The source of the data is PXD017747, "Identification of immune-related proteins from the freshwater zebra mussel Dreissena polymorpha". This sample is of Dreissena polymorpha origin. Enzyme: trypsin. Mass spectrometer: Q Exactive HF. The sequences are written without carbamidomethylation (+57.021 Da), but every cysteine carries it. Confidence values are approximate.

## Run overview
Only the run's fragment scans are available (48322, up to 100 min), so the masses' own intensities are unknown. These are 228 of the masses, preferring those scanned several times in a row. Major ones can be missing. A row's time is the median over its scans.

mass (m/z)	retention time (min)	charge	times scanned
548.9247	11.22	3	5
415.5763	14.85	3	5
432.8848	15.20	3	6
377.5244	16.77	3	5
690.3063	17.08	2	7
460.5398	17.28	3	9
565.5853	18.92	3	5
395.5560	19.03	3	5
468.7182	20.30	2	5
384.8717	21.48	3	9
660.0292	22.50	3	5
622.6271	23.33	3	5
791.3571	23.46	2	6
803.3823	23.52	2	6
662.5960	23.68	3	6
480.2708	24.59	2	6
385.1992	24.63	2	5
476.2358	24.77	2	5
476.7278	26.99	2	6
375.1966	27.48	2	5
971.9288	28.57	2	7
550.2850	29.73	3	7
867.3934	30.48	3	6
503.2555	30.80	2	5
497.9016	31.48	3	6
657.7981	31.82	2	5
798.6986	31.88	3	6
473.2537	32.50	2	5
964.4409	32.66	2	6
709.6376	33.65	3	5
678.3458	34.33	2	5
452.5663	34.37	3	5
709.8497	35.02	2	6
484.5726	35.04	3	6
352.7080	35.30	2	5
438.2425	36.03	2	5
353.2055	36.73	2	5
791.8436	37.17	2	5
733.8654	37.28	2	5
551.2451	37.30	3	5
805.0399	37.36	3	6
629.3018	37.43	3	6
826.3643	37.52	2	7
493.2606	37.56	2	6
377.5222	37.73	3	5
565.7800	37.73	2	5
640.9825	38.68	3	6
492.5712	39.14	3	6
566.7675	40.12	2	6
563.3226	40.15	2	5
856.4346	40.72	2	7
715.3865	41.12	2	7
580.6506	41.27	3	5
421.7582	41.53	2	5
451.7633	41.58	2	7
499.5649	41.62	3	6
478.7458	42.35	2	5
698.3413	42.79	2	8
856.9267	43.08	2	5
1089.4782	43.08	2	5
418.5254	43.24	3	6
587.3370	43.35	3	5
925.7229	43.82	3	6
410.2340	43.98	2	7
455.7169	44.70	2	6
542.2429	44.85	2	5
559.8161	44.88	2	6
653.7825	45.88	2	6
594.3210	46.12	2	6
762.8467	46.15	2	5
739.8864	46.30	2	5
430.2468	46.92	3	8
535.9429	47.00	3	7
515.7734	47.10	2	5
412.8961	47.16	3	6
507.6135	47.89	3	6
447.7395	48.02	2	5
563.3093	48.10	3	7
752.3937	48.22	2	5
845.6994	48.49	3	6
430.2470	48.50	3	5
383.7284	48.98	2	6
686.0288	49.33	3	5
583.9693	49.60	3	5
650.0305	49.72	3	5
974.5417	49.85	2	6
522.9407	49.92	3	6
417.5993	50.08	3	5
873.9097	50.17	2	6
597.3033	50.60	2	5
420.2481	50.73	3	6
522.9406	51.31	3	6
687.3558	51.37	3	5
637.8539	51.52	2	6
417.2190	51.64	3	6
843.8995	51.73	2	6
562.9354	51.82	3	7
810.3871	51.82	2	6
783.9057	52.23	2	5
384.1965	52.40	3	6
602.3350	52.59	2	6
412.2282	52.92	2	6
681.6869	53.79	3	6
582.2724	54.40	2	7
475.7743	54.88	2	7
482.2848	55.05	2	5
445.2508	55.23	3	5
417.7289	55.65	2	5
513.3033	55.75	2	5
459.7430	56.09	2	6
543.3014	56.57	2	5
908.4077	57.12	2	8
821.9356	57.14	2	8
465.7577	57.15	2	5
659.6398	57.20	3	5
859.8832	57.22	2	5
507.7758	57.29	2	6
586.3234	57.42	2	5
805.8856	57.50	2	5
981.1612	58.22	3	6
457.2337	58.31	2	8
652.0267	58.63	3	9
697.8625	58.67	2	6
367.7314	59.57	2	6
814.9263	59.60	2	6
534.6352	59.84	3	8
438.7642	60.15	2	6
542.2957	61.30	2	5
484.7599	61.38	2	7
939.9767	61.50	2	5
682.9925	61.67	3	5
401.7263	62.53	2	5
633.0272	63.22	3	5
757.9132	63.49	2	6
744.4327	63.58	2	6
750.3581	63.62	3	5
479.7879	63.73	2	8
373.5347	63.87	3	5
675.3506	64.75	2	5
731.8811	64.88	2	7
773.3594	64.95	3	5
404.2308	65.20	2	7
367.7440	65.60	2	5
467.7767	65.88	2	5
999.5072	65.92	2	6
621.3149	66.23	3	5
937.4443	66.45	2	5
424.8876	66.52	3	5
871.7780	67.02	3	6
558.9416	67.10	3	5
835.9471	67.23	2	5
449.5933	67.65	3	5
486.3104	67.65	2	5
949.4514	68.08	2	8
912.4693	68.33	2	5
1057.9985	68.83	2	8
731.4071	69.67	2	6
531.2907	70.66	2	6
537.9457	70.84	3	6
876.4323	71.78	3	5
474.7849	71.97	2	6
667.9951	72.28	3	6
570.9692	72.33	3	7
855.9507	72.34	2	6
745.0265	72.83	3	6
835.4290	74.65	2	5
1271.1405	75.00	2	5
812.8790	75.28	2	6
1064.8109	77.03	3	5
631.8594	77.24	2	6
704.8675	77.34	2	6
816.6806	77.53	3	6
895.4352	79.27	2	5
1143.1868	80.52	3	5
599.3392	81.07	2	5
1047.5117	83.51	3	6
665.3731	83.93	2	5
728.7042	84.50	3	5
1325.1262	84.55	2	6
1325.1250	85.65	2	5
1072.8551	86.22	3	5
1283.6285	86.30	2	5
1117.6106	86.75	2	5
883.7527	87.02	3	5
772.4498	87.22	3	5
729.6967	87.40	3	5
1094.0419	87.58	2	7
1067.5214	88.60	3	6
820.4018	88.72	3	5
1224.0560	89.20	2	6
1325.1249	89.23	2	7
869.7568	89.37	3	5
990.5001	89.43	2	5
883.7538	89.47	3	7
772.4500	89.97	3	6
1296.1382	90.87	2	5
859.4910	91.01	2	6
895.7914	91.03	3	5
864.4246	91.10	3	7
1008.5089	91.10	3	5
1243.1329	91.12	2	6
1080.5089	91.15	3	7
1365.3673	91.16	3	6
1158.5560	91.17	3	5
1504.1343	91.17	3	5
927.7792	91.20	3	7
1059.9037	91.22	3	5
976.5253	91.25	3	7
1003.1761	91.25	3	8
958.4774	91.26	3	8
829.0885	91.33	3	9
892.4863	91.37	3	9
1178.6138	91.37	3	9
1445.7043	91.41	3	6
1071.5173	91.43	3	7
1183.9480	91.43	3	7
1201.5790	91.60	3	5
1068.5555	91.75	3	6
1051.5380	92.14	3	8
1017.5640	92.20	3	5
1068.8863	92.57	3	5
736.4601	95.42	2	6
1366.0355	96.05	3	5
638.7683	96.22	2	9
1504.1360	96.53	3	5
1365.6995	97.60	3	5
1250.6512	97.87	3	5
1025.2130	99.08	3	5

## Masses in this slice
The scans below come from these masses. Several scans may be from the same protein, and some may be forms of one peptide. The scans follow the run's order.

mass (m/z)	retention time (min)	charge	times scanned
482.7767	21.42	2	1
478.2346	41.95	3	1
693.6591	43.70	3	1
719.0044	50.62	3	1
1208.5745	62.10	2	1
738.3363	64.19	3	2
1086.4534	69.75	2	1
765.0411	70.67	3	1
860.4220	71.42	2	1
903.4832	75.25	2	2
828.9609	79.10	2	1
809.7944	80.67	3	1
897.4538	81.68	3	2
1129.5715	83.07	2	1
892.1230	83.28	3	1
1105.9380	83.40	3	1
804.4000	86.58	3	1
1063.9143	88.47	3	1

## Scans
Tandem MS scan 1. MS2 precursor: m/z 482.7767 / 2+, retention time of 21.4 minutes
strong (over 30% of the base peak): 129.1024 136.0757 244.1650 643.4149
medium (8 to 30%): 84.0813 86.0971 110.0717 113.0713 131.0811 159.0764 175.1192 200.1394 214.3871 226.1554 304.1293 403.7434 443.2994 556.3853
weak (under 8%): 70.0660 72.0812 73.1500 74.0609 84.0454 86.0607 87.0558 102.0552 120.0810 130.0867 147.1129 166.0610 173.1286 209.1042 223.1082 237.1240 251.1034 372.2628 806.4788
Fragment annotation: y1 +K at 147.1129, y2 +P at 244.1650, y3 +K at 372.2628, y4 +A at 443.2994, y5 +L at 556.3853, y6 +S at 643.4149, y7 +Y at 806.4788, y7++ at 403.7434, b2 +GT at 159.0764, y1-H2O at 129.1024, y1-NH3 at 130.0867, y2-H2O at 226.1554, b3-H2O at 304.1293, a2 at 131.0811, int. AK at 200.1394, int. YS-CO at 223.1082, int. YS at 251.1034, imm. P at 70.0660, imm. T at 74.0609, imm. K-NH3 at 84.0813, imm. L/I at 86.0971, imm. Y at 136.0757
Best match: GTYSLAKPK, 99%
Protein: MACPF domain-containing protein (DPMN_076564, A0A9D3YNB1)

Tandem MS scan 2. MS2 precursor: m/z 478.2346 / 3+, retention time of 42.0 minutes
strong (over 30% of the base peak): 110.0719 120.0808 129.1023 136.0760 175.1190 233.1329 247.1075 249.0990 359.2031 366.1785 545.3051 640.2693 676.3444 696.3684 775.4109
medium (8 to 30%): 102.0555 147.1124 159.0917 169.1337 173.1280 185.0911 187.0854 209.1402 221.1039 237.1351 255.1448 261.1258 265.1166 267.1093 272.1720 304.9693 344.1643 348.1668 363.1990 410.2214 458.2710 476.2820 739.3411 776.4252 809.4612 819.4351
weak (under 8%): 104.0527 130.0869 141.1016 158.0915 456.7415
Fragment annotation: y1 +R at 175.1190, y2 +P at 272.1720, y3 +S at 359.2031, y4 +V at 458.2710, y5 +S at 545.3051, y6 +M at 676.3444, y7 +V at 775.4109, y8++ +H at 456.7415, y1-NH3 at 158.0915, y2-NH3 at 255.1448, b5-H2O at 640.2693, b6-H2O at 739.3411, a1 at 102.0555, a2 at 265.1166, int. SP at 185.0911, int. HV-CO at 209.1402, int. HV at 237.1351, int. EH-H2O at 249.0990, int. EH at 267.1093, int. VEH-H2O at 348.1668, int. VEH at 366.1785, imm. M at 104.0527, imm. H at 110.0719, imm. Y at 136.0760
Best match: EYVEHVMSVSPR, 99%
Protein: MACPF domain-containing protein (DPMN_076564, A0A9D3YNB1)

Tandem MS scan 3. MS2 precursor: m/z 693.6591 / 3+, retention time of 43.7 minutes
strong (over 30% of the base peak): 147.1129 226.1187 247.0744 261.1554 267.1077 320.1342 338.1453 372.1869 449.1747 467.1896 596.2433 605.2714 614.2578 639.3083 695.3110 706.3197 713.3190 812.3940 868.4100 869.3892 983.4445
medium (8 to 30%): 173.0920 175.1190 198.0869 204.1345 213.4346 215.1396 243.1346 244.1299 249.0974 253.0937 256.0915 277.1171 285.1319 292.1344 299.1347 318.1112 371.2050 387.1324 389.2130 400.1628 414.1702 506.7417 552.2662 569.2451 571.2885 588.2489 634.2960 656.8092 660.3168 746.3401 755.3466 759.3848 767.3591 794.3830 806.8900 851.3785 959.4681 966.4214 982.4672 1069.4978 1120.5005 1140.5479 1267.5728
Fragment annotation: y1 +K at 147.1129, y2 +N at 261.1554, y3 +Q at 389.2130, y5 +SY at 639.3083, y6 +Q at 767.3591, y7 +T at 868.4100, y8 +D at 983.4445, y9 +H at 1120.5005, y10 +F at 1267.5728, y10++ at 634.2960, y13++ +FVV at 806.8900, b3 +EAH at 338.1453, b4 +E at 467.1896, b5 +F at 614.2578, b6 +V at 713.3190, b7 +V at 812.3940, b8 +F at 959.4681, b11++ +HDT at 656.8092, y2-NH3 at 244.1299, y3-H2O at 371.2050, y3-NH3 at 372.1869, y7-NH3 at 851.3785, y8-NH3 at 966.4214, b3-H2O at 320.1342, b4-H2O at 449.1747, b5-H2O at 596.2433, b6-H2O at 695.3110, b7-H2O at 794.3830, b13-H2O++ at 755.3466, a2 at 173.0920, int. HE-H2O at 249.0974, int. HD at 253.0937, int. HE at 267.1077, int. EF at 277.1171, int. FH at 285.1319, int. FHD at 400.1628
Best match: EAHEFVVFHDTQSYQNK, 99%
Protein: MACPF domain-containing protein (DPMN_076564, A0A9D3YNB1)

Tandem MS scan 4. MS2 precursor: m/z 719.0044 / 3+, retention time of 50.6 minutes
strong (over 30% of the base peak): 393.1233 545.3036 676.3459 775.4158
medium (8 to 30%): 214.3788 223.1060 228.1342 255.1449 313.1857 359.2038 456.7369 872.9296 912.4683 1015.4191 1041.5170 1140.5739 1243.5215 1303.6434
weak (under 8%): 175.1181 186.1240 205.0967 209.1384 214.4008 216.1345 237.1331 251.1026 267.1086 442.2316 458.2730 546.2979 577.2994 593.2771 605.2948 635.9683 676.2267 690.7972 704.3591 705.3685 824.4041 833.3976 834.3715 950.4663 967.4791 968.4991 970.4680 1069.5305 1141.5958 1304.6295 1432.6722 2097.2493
Relative to scan 2, the neutral mass is about 722.31 Da heavier. Shared peaks include scan 2's y1, y3, y4, y5, y6, y7 and y8++.
Fragment annotation: y1 +R at 175.1181, y3 +SP at 359.2038, y4 +V at 458.2730, y5 +S at 545.3036, y6 +M at 676.3459, y7 +V at 775.4158, y8 +H at 912.4683, y8++ at 456.7369, y9 +E at 1041.5170, y10 +V at 1140.5739, y11 +Y at 1303.6434, y12 +E at 1432.6722, y14++ +SK at 824.4041, y15++ +P at 872.9296, b2 +YS at 251.1026, b8 at 1015.4191, b10 +VE at 1243.5215, b11++ +H at 690.7972, y2-NH3 at 255.1449, b3-H2O at 393.1233, a2 at 223.1060, int. HV-CO at 209.1384, int. SK at 216.1345, int. HV at 237.1331, int. EH at 267.1086, int. PSK at 313.1857, int. PSKE at 442.2316, int. PSKEY at 605.2948, int. PSKEYV at 704.3591
Best match: YSCPSKEYVEHVMSVSPR, 99%
Protein: MACPF domain-containing protein (DPMN_076564, A0A9D3YNB1)

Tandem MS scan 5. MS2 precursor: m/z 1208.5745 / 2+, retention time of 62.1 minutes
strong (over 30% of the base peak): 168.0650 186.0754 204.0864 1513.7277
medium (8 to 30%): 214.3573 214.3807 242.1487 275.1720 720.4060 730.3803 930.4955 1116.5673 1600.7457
Fragment annotation: y3 +AGK at 275.1720, y7 at 730.3803, y9 +SL at 930.4955, y10 +W at 1116.5673, y14 at 1513.7277, y15 +S at 1600.7457, b2 +LQ at 242.1487
Best match: LQDTETQSPDNAWSLNNNIAGK, 90%
Protein: MACPF domain-containing protein (DPMN_076564, A0A9D3YNB1)

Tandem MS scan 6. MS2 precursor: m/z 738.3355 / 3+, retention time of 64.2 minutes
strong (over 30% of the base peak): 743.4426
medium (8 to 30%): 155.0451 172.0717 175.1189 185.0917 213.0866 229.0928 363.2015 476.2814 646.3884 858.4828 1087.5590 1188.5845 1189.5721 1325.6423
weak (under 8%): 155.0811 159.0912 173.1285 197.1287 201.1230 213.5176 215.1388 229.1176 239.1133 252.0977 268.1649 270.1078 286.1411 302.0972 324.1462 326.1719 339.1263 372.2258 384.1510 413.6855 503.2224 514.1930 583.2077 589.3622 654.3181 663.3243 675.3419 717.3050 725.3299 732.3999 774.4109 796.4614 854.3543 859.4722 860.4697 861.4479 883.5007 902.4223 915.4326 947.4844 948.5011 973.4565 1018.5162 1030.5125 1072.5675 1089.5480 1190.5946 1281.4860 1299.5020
Fragment annotation: y1 +R at 175.1189, y3 +ST at 363.2015, y4 +L at 476.2814, y5 +L at 589.3622, y6 +G at 646.3884, y7 +P at 743.4426, y7++ at 372.2258, y10 +GDD at 1030.5125, y12 +TG at 1188.5845, y13 +H at 1325.6423, y13++ at 663.3243, y17++ at 915.4326, b2 +GN at 172.0717, b4 +PD at 384.1510, y13-H2O++ at 654.3181, b2-NH3 at 155.0451, b3-NH3 at 252.0977, int. PG at 155.0811, int. LS-CO at 173.1285, int. PD-CO at 185.0917, int. LS at 201.1230, int. PD at 213.0866, int. HT at 239.1133, int. PGL at 268.1649, int. PDG at 270.1078, int. WH at 324.1462, imm. W at 159.0912
Best match: GNPDGNFWHTGGDDPGLLSTR, 99%
Protein: MACPF domain-containing protein (DPMN_076564, A0A9D3YNB1)

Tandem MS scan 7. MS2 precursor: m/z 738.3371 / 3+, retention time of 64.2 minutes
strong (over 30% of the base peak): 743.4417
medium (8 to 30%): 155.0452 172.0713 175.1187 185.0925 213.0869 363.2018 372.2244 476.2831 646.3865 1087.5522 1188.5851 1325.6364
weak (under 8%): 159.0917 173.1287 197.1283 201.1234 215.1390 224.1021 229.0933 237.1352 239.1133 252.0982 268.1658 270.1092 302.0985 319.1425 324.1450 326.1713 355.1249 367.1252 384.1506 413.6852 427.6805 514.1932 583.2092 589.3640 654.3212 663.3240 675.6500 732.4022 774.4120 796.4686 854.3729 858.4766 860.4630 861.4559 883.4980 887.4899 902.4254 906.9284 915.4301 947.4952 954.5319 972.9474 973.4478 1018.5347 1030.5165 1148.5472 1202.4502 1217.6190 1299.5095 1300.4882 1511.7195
The same precursor as scan 6 and at about the same time. Shared peaks include scan 6's y6, y7, y7++, y10, y12, y13, y13++ and y17++.
Fragment annotation: y1 +R at 175.1187, y3 +ST at 363.2018, y4 +L at 476.2831, y5 +L at 589.3640, y6 +G at 646.3865, y7 +P at 743.4417, y7++ at 372.2244, y8 +D at 858.4766, y10 +GD at 1030.5165, y12 +TG at 1188.5851, y13 +H at 1325.6364, y13++ at 663.3240, y14 +W at 1511.7195, y17++ +GNF at 915.4301, y18++ +D at 972.9474, b2 +GN at 172.0713, b4 +PD at 384.1506, y13-H2O++ at 654.3212, y17-NH3++ at 906.9284, b2-NH3 at 155.0452, b3-NH3 at 252.0982, b4-NH3 at 367.1252, int. LS-CO at 173.1287, int. PD-CO at 185.0925, int. LS at 201.1234, int. PD at 213.0869, int. HT at 239.1133, int. PGL at 268.1658, int. PDG at 270.1092, int. GNF at 319.1425, int. WH at 324.1450, imm. W at 159.0917, y18++ M+1 at 973.4478
Best match: GNPDGNFWHTGGDDPGLLSTR, 99%
Protein: MACPF domain-containing protein (DPMN_076564, A0A9D3YNB1)

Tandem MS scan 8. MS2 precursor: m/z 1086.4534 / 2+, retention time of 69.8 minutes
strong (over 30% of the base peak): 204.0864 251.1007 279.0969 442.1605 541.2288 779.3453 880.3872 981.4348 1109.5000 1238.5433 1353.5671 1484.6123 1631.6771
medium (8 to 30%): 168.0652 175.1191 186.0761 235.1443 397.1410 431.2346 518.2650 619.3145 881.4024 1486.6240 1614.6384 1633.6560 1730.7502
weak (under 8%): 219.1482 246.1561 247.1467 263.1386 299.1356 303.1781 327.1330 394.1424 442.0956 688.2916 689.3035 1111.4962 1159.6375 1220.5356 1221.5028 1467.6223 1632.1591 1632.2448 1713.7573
Fragment annotation: y1 +R at 175.1191, y2 +A at 246.1561, y4 +GQ at 431.2346, y5 +S at 518.2650, y6 +T at 619.3145, y7 +C at 779.3453, y8 +T at 880.3872, y9 +T at 981.4348, y10 +Q at 1109.5000, y11 +E at 1238.5433, y12 +D at 1353.5671, y13 +M at 1484.6123, y14 +F at 1631.6771, y15 +V at 1730.7502, b2 +DY at 279.0969, b3 +Y at 442.1605, b4 +V at 541.2288, b5 +F at 688.2916, y11-H2O at 1220.5356, y11-NH3 at 1221.5028, y14-NH3 at 1614.6384, a2 at 251.1007, int. YV-CO at 235.1443, int. YV at 263.1386, int. YY at 327.1330, int. FMD at 394.1424
Best match: DYYVFMDEQTTCTSGQAR, 99%
Protein: MACPF domain-containing protein (DPMN_076564, A0A9D3YNB1)

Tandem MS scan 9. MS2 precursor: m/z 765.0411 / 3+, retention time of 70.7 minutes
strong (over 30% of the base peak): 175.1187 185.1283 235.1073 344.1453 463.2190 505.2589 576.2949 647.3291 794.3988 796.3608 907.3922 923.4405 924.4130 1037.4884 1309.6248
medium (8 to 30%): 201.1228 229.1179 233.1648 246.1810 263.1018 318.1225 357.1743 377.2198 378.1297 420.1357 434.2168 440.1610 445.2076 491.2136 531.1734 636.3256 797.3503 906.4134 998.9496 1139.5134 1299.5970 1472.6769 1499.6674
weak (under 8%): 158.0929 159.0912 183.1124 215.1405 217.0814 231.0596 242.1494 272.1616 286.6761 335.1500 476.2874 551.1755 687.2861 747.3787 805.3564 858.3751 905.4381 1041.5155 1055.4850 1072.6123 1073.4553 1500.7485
Fragment annotation: y1 +R at 175.1187, y2 +C at 335.1500, y3 +V at 434.2168, y4 +A at 505.2589, y5 +A at 576.2949, y6 +A at 647.3291, y7 +F at 794.3988, y8 +E at 923.4405, y10 +TD at 1139.5134, y12 +GL at 1309.6248, y13 +Y at 1472.6769, b2 +LA at 185.1283, b10 at 1041.5155, y1-NH3 at 158.0929, y2-NH3 at 318.1225, y8-H2O at 905.4381, y8-NH3 at 906.4134, int. LS-H2O at 183.1124, int. LS at 201.1228, int. LT at 215.1405, int. TD at 217.0814, int. AAV at 242.1494, int. ALS at 272.1616
Best match: LALSQGNHYGLTDEFAAAVCR, 99%
Protein: MACPF domain-containing protein (DPMN_076564, A0A9D3YNB1)

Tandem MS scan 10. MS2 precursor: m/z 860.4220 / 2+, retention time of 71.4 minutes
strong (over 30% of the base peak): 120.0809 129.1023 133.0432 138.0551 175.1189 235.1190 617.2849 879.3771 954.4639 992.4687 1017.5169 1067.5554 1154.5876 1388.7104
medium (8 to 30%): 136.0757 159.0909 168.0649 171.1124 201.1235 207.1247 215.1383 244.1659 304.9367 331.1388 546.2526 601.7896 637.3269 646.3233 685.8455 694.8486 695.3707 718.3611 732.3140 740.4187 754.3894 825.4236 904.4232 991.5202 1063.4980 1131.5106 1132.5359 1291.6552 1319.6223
Fragment annotation: y1 +R at 175.1189, y6 at 754.3894, y7 +A at 825.4236, y8 +E at 954.4639, y9 +I at 1067.5554, y10 +S at 1154.5876, y11 +H at 1291.6552, y11++ at 646.3233, y12 +P at 1388.7104, y12++ at 694.8486, b2 +GL at 171.1124, b3 +C at 331.1388, y11-H2O++ at 637.3269, y12-H2O++ at 685.8455, imm. C(cam) at 133.0432, imm. Y at 136.0757
Best match: GLCPHSIEAALTYMR via the M+1 peak, 99%
Protein: MACPF domain-containing protein (DPMN_076564, A0A9D3YNB1)

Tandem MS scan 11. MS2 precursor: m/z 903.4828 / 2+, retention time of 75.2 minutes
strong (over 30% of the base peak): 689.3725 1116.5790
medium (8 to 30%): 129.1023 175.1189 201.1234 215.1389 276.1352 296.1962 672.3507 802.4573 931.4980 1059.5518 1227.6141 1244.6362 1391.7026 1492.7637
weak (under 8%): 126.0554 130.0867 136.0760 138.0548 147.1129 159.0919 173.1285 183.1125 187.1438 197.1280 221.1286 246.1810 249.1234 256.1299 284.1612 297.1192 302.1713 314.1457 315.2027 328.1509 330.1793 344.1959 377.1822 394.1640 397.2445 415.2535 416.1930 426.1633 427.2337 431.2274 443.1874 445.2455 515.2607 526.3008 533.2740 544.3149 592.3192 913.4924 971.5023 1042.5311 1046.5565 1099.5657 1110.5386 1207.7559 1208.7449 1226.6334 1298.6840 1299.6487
Fragment annotation: y1 +R at 175.1189, y6 at 592.3192, y7 +P at 689.3725, y8 +I at 802.4573, y9 +E at 931.4980, y10 +Q at 1059.5518, y11 +G at 1116.5790, y12 +Q at 1244.6362, y13 +F at 1391.7026, y14 +T at 1492.7637, b2 +LT at 215.1389, b4 +VT at 415.2535, y7-NH3 at 672.3507, y9-H2O at 913.4924, y10-NH3 at 1042.5311, y12-H2O at 1226.6334, y12-NH3 at 1227.6141, b2-H2O at 197.1280, b3-H2O at 296.1962, b4-H2O at 397.2445, b5-H2O at 544.3149, a2 at 187.1438, int. TV-CO at 173.1285, int. TV-H2O at 183.1125, int. TV at 201.1234, int. TF-CO at 221.1286, int. TF at 249.1234, int. FQ at 276.1352, int. TVT-H2O at 284.1612, int. TVT at 302.1713, int. QGQ at 314.1457, int. TFQ at 377.1822, int. PGGGF at 416.1930, int. QGQE at 443.1874, int. PGGGFV at 515.2607
Best match: LTVTFQGQEIPGGGFVR, 75%

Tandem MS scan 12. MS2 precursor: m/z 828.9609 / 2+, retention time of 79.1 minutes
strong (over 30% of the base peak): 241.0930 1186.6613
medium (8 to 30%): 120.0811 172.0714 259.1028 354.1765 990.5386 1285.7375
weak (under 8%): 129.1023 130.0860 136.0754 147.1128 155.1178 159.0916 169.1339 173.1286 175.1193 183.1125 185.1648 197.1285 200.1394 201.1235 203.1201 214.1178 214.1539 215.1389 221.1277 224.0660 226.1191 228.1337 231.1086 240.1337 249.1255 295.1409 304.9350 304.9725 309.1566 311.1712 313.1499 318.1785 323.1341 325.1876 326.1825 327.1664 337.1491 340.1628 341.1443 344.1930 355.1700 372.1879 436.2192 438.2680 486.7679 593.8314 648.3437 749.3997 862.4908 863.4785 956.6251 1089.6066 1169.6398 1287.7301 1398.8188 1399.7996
Fragment annotation: y1 +R at 175.1193, y5 at 648.3437, y6 +T at 749.3997, y7 +I at 862.4908, y8 +Q at 990.5386, y9 +V at 1089.6066, y10 +P at 1186.6613, y10++ at 593.8314, y11 +V at 1285.7375, y12 +I at 1398.8188, b2 +NG at 172.0714, b3 +S at 259.1028, b4 +I at 372.1879, y8-H2O++ at 486.7679, y10-NH3 at 1169.6398, b3-H2O at 241.0930, b4-H2O at 354.1765, a3 at 231.1086, a4 at 344.1930, int. VP-CO at 169.1339, int. SI-CO at 173.1286, int. SI-H2O at 183.1125, int. VP at 197.1285, int. VQ-CO at 200.1394, int. SI at 201.1235, int. IT at 215.1389, int. VQ at 228.1337, int. PVQ at 325.1876, int. PVQI at 438.2680
Best match: NGSIVPVQITCSLLR, 99%
Protein: UMP-CMP kinase (DPMN_073872, A0A9D4BMS1)

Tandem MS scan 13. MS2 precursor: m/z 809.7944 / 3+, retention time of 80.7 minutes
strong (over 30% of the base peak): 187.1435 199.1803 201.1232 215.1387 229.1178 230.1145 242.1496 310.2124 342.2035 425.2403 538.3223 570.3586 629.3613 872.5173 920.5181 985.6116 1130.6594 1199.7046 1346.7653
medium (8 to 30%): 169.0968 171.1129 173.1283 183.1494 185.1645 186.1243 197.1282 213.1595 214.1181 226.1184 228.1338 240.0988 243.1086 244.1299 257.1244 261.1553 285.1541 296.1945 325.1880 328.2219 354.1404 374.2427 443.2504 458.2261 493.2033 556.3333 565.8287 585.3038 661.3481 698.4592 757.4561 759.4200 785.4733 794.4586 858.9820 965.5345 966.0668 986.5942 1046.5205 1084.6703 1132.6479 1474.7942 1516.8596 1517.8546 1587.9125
Fragment annotation: y2 +NK at 261.1553, y3 +L at 374.2427, y5 +PV at 570.3586, y6 +K at 698.4592, y7 +S at 785.4733, y8 +S at 872.5173, y9 +L at 985.6116, y10 +V at 1084.6703, y11 +D at 1199.7046, y12 +F at 1346.7653, y14 +GL at 1516.8596, y15 +A at 1587.9125, y15++ at 794.4586, b2 +LT at 215.1387, b5 +QQN at 585.3038, y2-NH3 at 244.1299, b2-H2O at 197.1282, b3-H2O at 325.1880, a2 at 187.1435, int. GVA at 228.1338, int. AGL at 242.1496, int. GVAG at 285.1541, int. PVL at 310.2124, y14 M+1 at 1517.8546
Best match: LTQQNVGVAGLFDVLSSKPVLNK, 99%
Protein: Acid ceramidase (DPMN_108681, A0A9D4K9A5)

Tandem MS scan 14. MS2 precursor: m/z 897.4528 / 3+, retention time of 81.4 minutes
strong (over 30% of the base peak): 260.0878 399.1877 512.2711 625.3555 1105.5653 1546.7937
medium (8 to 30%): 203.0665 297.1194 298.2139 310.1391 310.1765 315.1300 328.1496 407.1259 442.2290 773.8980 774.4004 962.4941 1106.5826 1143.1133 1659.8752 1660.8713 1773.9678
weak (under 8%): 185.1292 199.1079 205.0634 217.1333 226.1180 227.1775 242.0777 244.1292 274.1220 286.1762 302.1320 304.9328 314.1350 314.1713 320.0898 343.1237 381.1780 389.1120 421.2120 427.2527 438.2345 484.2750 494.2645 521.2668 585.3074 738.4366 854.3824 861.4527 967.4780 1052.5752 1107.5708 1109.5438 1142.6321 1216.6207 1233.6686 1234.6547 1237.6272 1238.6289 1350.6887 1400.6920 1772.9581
Fragment annotation: y2 +YK at 310.1765, y3 +Q at 438.2345, y4 +F at 585.3074, y6 +YL at 861.4527, y8 +PF at 1105.5653, y9 +K at 1233.6686, y12 +PTD at 1546.7937, y12++ at 773.8980, y13 +L at 1659.8752, y14 +I at 1772.9581, y19++ at 1142.6321, b2 +SD at 203.0665, b3 +G at 260.0878, b4 +M[Oxidation] at 407.1259, y3-NH3 at 421.2120, b3-H2O at 242.0777, b4-CH4SO at 343.1237, b4-H2O at 389.1120, b10-CH4SO at 967.4780, int. AI at 185.1292, int. PT at 199.1079, int. GM[Oxidation] at 205.0634, int. II at 227.1775, int. DK at 244.1292, int. AII at 298.2139, int. PTE-H2O at 310.1391, int. PTD at 314.1350, int. EAI at 314.1713, int. DGM[Oxidation] at 320.0898, int. PTE at 328.1496, int. PTEA at 399.1877, int. EAII at 427.2527, int. PTDK at 442.2290, int. PTEAI at 512.2711, int. PTEAII at 625.3555, y12++ M+1 at 774.4004, y13 M+1 at 1660.8713
Best match: SDGM[Oxidation]PTEAIILPTDKPFYLFQYK, 99%
Protein: MACPF domain-containing protein (DPMN_076564, A0A9D3YNB1)

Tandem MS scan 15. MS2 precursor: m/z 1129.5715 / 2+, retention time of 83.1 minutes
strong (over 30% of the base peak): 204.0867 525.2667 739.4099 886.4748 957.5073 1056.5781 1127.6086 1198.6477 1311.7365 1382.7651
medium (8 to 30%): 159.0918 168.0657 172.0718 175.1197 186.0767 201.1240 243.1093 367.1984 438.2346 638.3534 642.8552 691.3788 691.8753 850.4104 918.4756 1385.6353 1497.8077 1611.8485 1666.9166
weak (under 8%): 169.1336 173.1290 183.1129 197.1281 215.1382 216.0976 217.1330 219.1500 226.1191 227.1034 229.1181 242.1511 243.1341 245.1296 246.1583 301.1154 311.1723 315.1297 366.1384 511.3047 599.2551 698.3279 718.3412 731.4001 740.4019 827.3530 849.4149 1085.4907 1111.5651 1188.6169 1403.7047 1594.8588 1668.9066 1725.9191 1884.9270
Fragment annotation: y3 +GYK at 367.1984, y4 +A at 438.2346, y5 +S at 525.2667, y6 +L at 638.3534, y7 +T at 739.4099, y8 +F at 886.4748, y9 +A at 957.5073, y10 +V at 1056.5781, y11 +A at 1127.6086, y12 +A at 1198.6477, y13 +L at 1311.7365, y14 +A at 1382.7651, y14++ at 691.8753, y15 +D at 1497.8077, y16 +N at 1611.8485, b2 +VT at 201.1240, y15-H2O++ at 740.4019, b2-H2O at 183.1129, a2 at 173.1290, int. TL-H2O at 197.1281, int. TL at 215.1382, int. TN at 216.0976, int. AAV at 242.1511, int. NDA at 301.1154
Best match: VTSSGTNNDALAAVAFTLSAGYK, 99%
Protein: MACPF domain-containing protein (DPMN_076564, A0A9D3YNB1)

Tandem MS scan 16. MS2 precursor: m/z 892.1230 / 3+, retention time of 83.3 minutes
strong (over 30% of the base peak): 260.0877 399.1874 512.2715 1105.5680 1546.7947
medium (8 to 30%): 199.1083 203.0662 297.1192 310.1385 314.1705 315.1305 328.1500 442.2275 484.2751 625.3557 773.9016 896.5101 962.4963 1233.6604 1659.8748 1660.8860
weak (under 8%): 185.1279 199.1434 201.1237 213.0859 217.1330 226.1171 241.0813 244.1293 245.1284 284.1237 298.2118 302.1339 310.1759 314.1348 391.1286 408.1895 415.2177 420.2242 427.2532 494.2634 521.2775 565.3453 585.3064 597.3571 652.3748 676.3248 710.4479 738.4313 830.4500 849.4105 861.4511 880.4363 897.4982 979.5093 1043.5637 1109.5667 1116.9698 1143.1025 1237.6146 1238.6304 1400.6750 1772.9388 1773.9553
Relative to scan 14, this peptide measures about 15.99 Da lighter. Recurring here: scan 14's y2, y4, y6, y8, y9, y12, y12++ and y13. Shifted by that mass: scan 14's b4 to 391.1286.
Fragment annotation: y2 +YK at 310.1759, y4 +FQ at 585.3064, y6 +YL at 861.4511, y8 +PF at 1105.5680, y9 +K at 1233.6604, y12 +PTD at 1546.7947, y12++ at 773.9016, y13 +L at 1659.8748, y13++ at 830.4500, y17++ at 1043.5637, b2 +SD at 203.0662, b3 +G at 260.0877, b4 +M at 391.1286, y3-H2O at 420.2242, int. AI at 185.1279, int. PT at 199.1083, int. PF-CO at 217.1330, int. DK at 244.1293, int. PF at 245.1284, int. TEA-H2O at 284.1237, int. AII at 298.2118, int. TEA at 302.1339, int. PTE-H2O at 310.1385, int. PTD at 314.1348, int. EAI at 314.1705, int. PTE at 328.1500, int. PTEA at 399.1874, int. PFY at 408.1895, int. TEAI at 415.2177, int. EAII at 427.2532, int. PTDK at 442.2275, int. PTEAI at 512.2715, int. PFYL at 521.2775, int. PTEAII at 625.3557, y13 M+1 at 1660.8860
Best match: SDGMPTEAIILPTDKPFYLFQYK, 99%
Protein: MACPF domain-containing protein (DPMN_076564, A0A9D3YNB1)

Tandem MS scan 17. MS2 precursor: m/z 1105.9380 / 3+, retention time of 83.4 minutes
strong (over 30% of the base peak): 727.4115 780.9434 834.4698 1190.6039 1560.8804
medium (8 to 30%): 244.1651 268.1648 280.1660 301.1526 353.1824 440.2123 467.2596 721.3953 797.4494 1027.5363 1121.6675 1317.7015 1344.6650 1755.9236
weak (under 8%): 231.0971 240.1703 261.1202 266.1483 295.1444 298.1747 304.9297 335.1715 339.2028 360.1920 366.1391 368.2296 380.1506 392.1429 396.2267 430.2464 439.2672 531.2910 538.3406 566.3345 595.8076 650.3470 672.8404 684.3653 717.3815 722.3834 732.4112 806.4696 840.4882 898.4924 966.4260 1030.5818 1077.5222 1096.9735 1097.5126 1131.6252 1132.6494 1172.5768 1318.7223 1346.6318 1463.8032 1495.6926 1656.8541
Fragment annotation: y2 +PK at 244.1651, y3 +W at 430.2464, y4 +T at 531.2910, y4++ at 266.1483, y6 +PV at 727.4115, y7 +I at 840.4882, y10 +PLA at 1121.6675, y14 at 1463.8032, y14++ at 732.4112, y15 +P at 1560.8804, y15++ at 780.9434, b6 at 684.3653, b7 +I at 797.4494, b8 +T at 898.4924, b9 +E at 1027.5363, b10 +Y at 1190.6039, b10++ at 595.8076, b12 +PG at 1344.6650, b12++ at 672.8404, b16 at 1656.8541, b17 +V at 1755.9236, b3-NH3 at 339.2028, b4-H2O at 467.2596, b10-H2O at 1172.5768, int. TE at 231.0971, int. YP at 261.1202, int. PGL at 268.1648, int. SPL-H2O at 280.1660, int. SPL at 298.1747, int. PPAS at 353.1824, int. PPASS at 440.2123
Best match: KNLEQAITEYPGLAGAVPPASSPLAIPVTWPK, 90%
Protein: MACPF domain-containing protein (DPMN_076564, A0A9D3YNB1)

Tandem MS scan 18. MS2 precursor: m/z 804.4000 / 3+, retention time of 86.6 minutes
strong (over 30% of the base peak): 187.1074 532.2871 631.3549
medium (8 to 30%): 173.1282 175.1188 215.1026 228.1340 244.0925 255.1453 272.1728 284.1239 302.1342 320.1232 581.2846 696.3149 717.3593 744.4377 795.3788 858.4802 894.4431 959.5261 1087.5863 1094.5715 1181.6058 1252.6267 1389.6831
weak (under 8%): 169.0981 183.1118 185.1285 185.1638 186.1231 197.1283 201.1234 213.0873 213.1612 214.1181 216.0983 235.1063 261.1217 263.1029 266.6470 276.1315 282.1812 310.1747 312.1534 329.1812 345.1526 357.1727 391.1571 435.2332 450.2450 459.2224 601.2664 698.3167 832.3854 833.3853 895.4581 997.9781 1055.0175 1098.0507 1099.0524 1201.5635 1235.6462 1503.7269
Fragment annotation: y1 +R at 175.1188, y4 +GAF at 450.2450, y5 +M at 581.2846, y6 +D at 696.3149, y7 +V at 795.3788, y8 +V at 894.4431, y10 +SL at 1094.5715, y11 +S at 1181.6058, y12 +A at 1252.6267, y13 +H at 1389.6831, y14 +N at 1503.7269, y19++ at 997.9781, y21++ +SL at 1098.0507, b2 +DV at 215.1026, b3 +S at 302.1342, b3-H2O at 284.1239, a2 at 187.1074, int. GGV at 214.1181, int. LGG at 228.1340, int. GAF at 276.1315
Best match: DVSLGGVFMNHASSLVVDMGAFR via the M+2 peak, 99%
Protein: MACPF domain-containing protein (DPMN_076564, A0A9D3YNB1)

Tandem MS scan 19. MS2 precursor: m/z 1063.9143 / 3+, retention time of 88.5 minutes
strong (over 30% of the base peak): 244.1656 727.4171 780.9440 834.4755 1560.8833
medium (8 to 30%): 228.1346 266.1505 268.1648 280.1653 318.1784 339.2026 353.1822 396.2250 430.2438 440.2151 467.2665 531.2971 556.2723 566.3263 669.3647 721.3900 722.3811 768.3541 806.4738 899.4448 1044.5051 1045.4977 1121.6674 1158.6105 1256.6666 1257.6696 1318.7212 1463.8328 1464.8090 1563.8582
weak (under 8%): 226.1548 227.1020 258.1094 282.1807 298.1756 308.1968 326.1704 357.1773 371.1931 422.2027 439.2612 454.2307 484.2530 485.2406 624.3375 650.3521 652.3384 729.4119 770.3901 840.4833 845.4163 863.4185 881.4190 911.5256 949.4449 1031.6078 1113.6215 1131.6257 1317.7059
Fragment annotation: y2 +PK at 244.1656, y3 +W at 430.2438, y4 +T at 531.2971, y4++ at 266.1505, y6 +PV at 727.4171, y7 +I at 840.4833, y8 +A at 911.5256, y10 +PL at 1121.6674, y14 at 1463.8328, y15 +P at 1560.8833, y15++ at 780.9440, b2 +NL at 228.1346, b3 +E at 357.1773, b4 +Q at 485.2406, b5 +A at 556.2723, b6 +I at 669.3647, b7 +T at 770.3901, b8 +E at 899.4448, y2-H2O at 226.1548, b6-NH3 at 652.3384, b8-H2O at 881.4190, b9-H2O at 1044.5051, b9-NH3 at 1045.4977, int. EQ at 258.1094, int. PGL at 268.1648, int. SPL-H2O at 280.1653, int. PLA at 282.1807, int. SPL at 298.1756, int. PGLA at 339.2026, int. PPAS at 353.1822, int. LEQ at 371.1931, int. PGLAG at 396.2250, int. PPASS at 440.2151, int. PVTW at 484.2530
Best match: NLEQAITEYPGLAGAVPPASSPLAIPVTWPK via the M+2 peak, 99%
Protein: MACPF domain-containing protein (DPMN_076564, A0A9D3YNB1)

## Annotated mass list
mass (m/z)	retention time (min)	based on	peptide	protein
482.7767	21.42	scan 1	GTYSLAKPK	MACPF domain-containing protein (A0A9D3YNB1)
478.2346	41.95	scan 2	EYVEHVMSVSPR	MACPF domain-containing protein (A0A9D3YNB1)
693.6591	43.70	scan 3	EAHEFVVFHDTQSYQNK	MACPF domain-containing protein (A0A9D3YNB1)
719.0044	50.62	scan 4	YSCPSKEYVEHVMSVSPR	MACPF domain-containing protein (A0A9D3YNB1)
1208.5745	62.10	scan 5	LQDTETQSPDNAWSLNNNIAGK	MACPF domain-containing protein (A0A9D3YNB1)
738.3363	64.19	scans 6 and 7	GNPDGNFWHTGGDDPGLLSTR	MACPF domain-containing protein (A0A9D3YNB1)
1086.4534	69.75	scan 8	DYYVFMDEQTTCTSGQAR	MACPF domain-containing protein (A0A9D3YNB1)
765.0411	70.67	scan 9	LALSQGNHYGLTDEFAAAVCR	MACPF domain-containing protein (A0A9D3YNB1)
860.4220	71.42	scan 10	GLCPHSIEAALTYMR via the M+1 peak	MACPF domain-containing protein (A0A9D3YNB1)
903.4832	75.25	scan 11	LTVTFQGQEIPGGGFVR (uncertain)	-
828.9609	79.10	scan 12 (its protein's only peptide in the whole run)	NGSIVPVQITCSLLR	UMP-CMP kinase (A0A9D4BMS1) (rests on one peptide)
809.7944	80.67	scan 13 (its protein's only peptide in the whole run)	LTQQNVGVAGLFDVLSSKPVLNK	Acid ceramidase (A0A9D4K9A5) (rests on one peptide)
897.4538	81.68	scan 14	SDGM[Oxidation]PTEAIILPTDKPFYLFQYK	MACPF domain-containing protein (A0A9D3YNB1)
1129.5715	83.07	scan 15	VTSSGTNNDALAAVAFTLSAGYK	MACPF domain-containing protein (A0A9D3YNB1)
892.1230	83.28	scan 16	SDGMPTEAIILPTDKPFYLFQYK	MACPF domain-containing protein (A0A9D3YNB1)
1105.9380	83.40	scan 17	KNLEQAITEYPGLAGAVPPASSPLAIPVTWPK	MACPF domain-containing protein (A0A9D3YNB1)
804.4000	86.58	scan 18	DVSLGGVFMNHASSLVVDMGAFR via the M+2 peak	MACPF domain-containing protein (A0A9D3YNB1)
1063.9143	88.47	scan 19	NLEQAITEYPGLAGAVPPASSPLAIPVTWPK via the M+2 peak	MACPF domain-containing protein (A0A9D3YNB1)

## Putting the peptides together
- Scans 1, 2, 3, 4, 5, 6, 7, 8, 9, 10, 14, 15, 16, 17, 18 and 19: 14 peptides of MACPF domain-containing protein (DPMN_076564, A0A9D3YNB1). These scans cover residues 36-56, 81-97, 102-124, 133-150, 153-173, 208-248, 301-356, 372-393 and 474-496 of its 559 residues.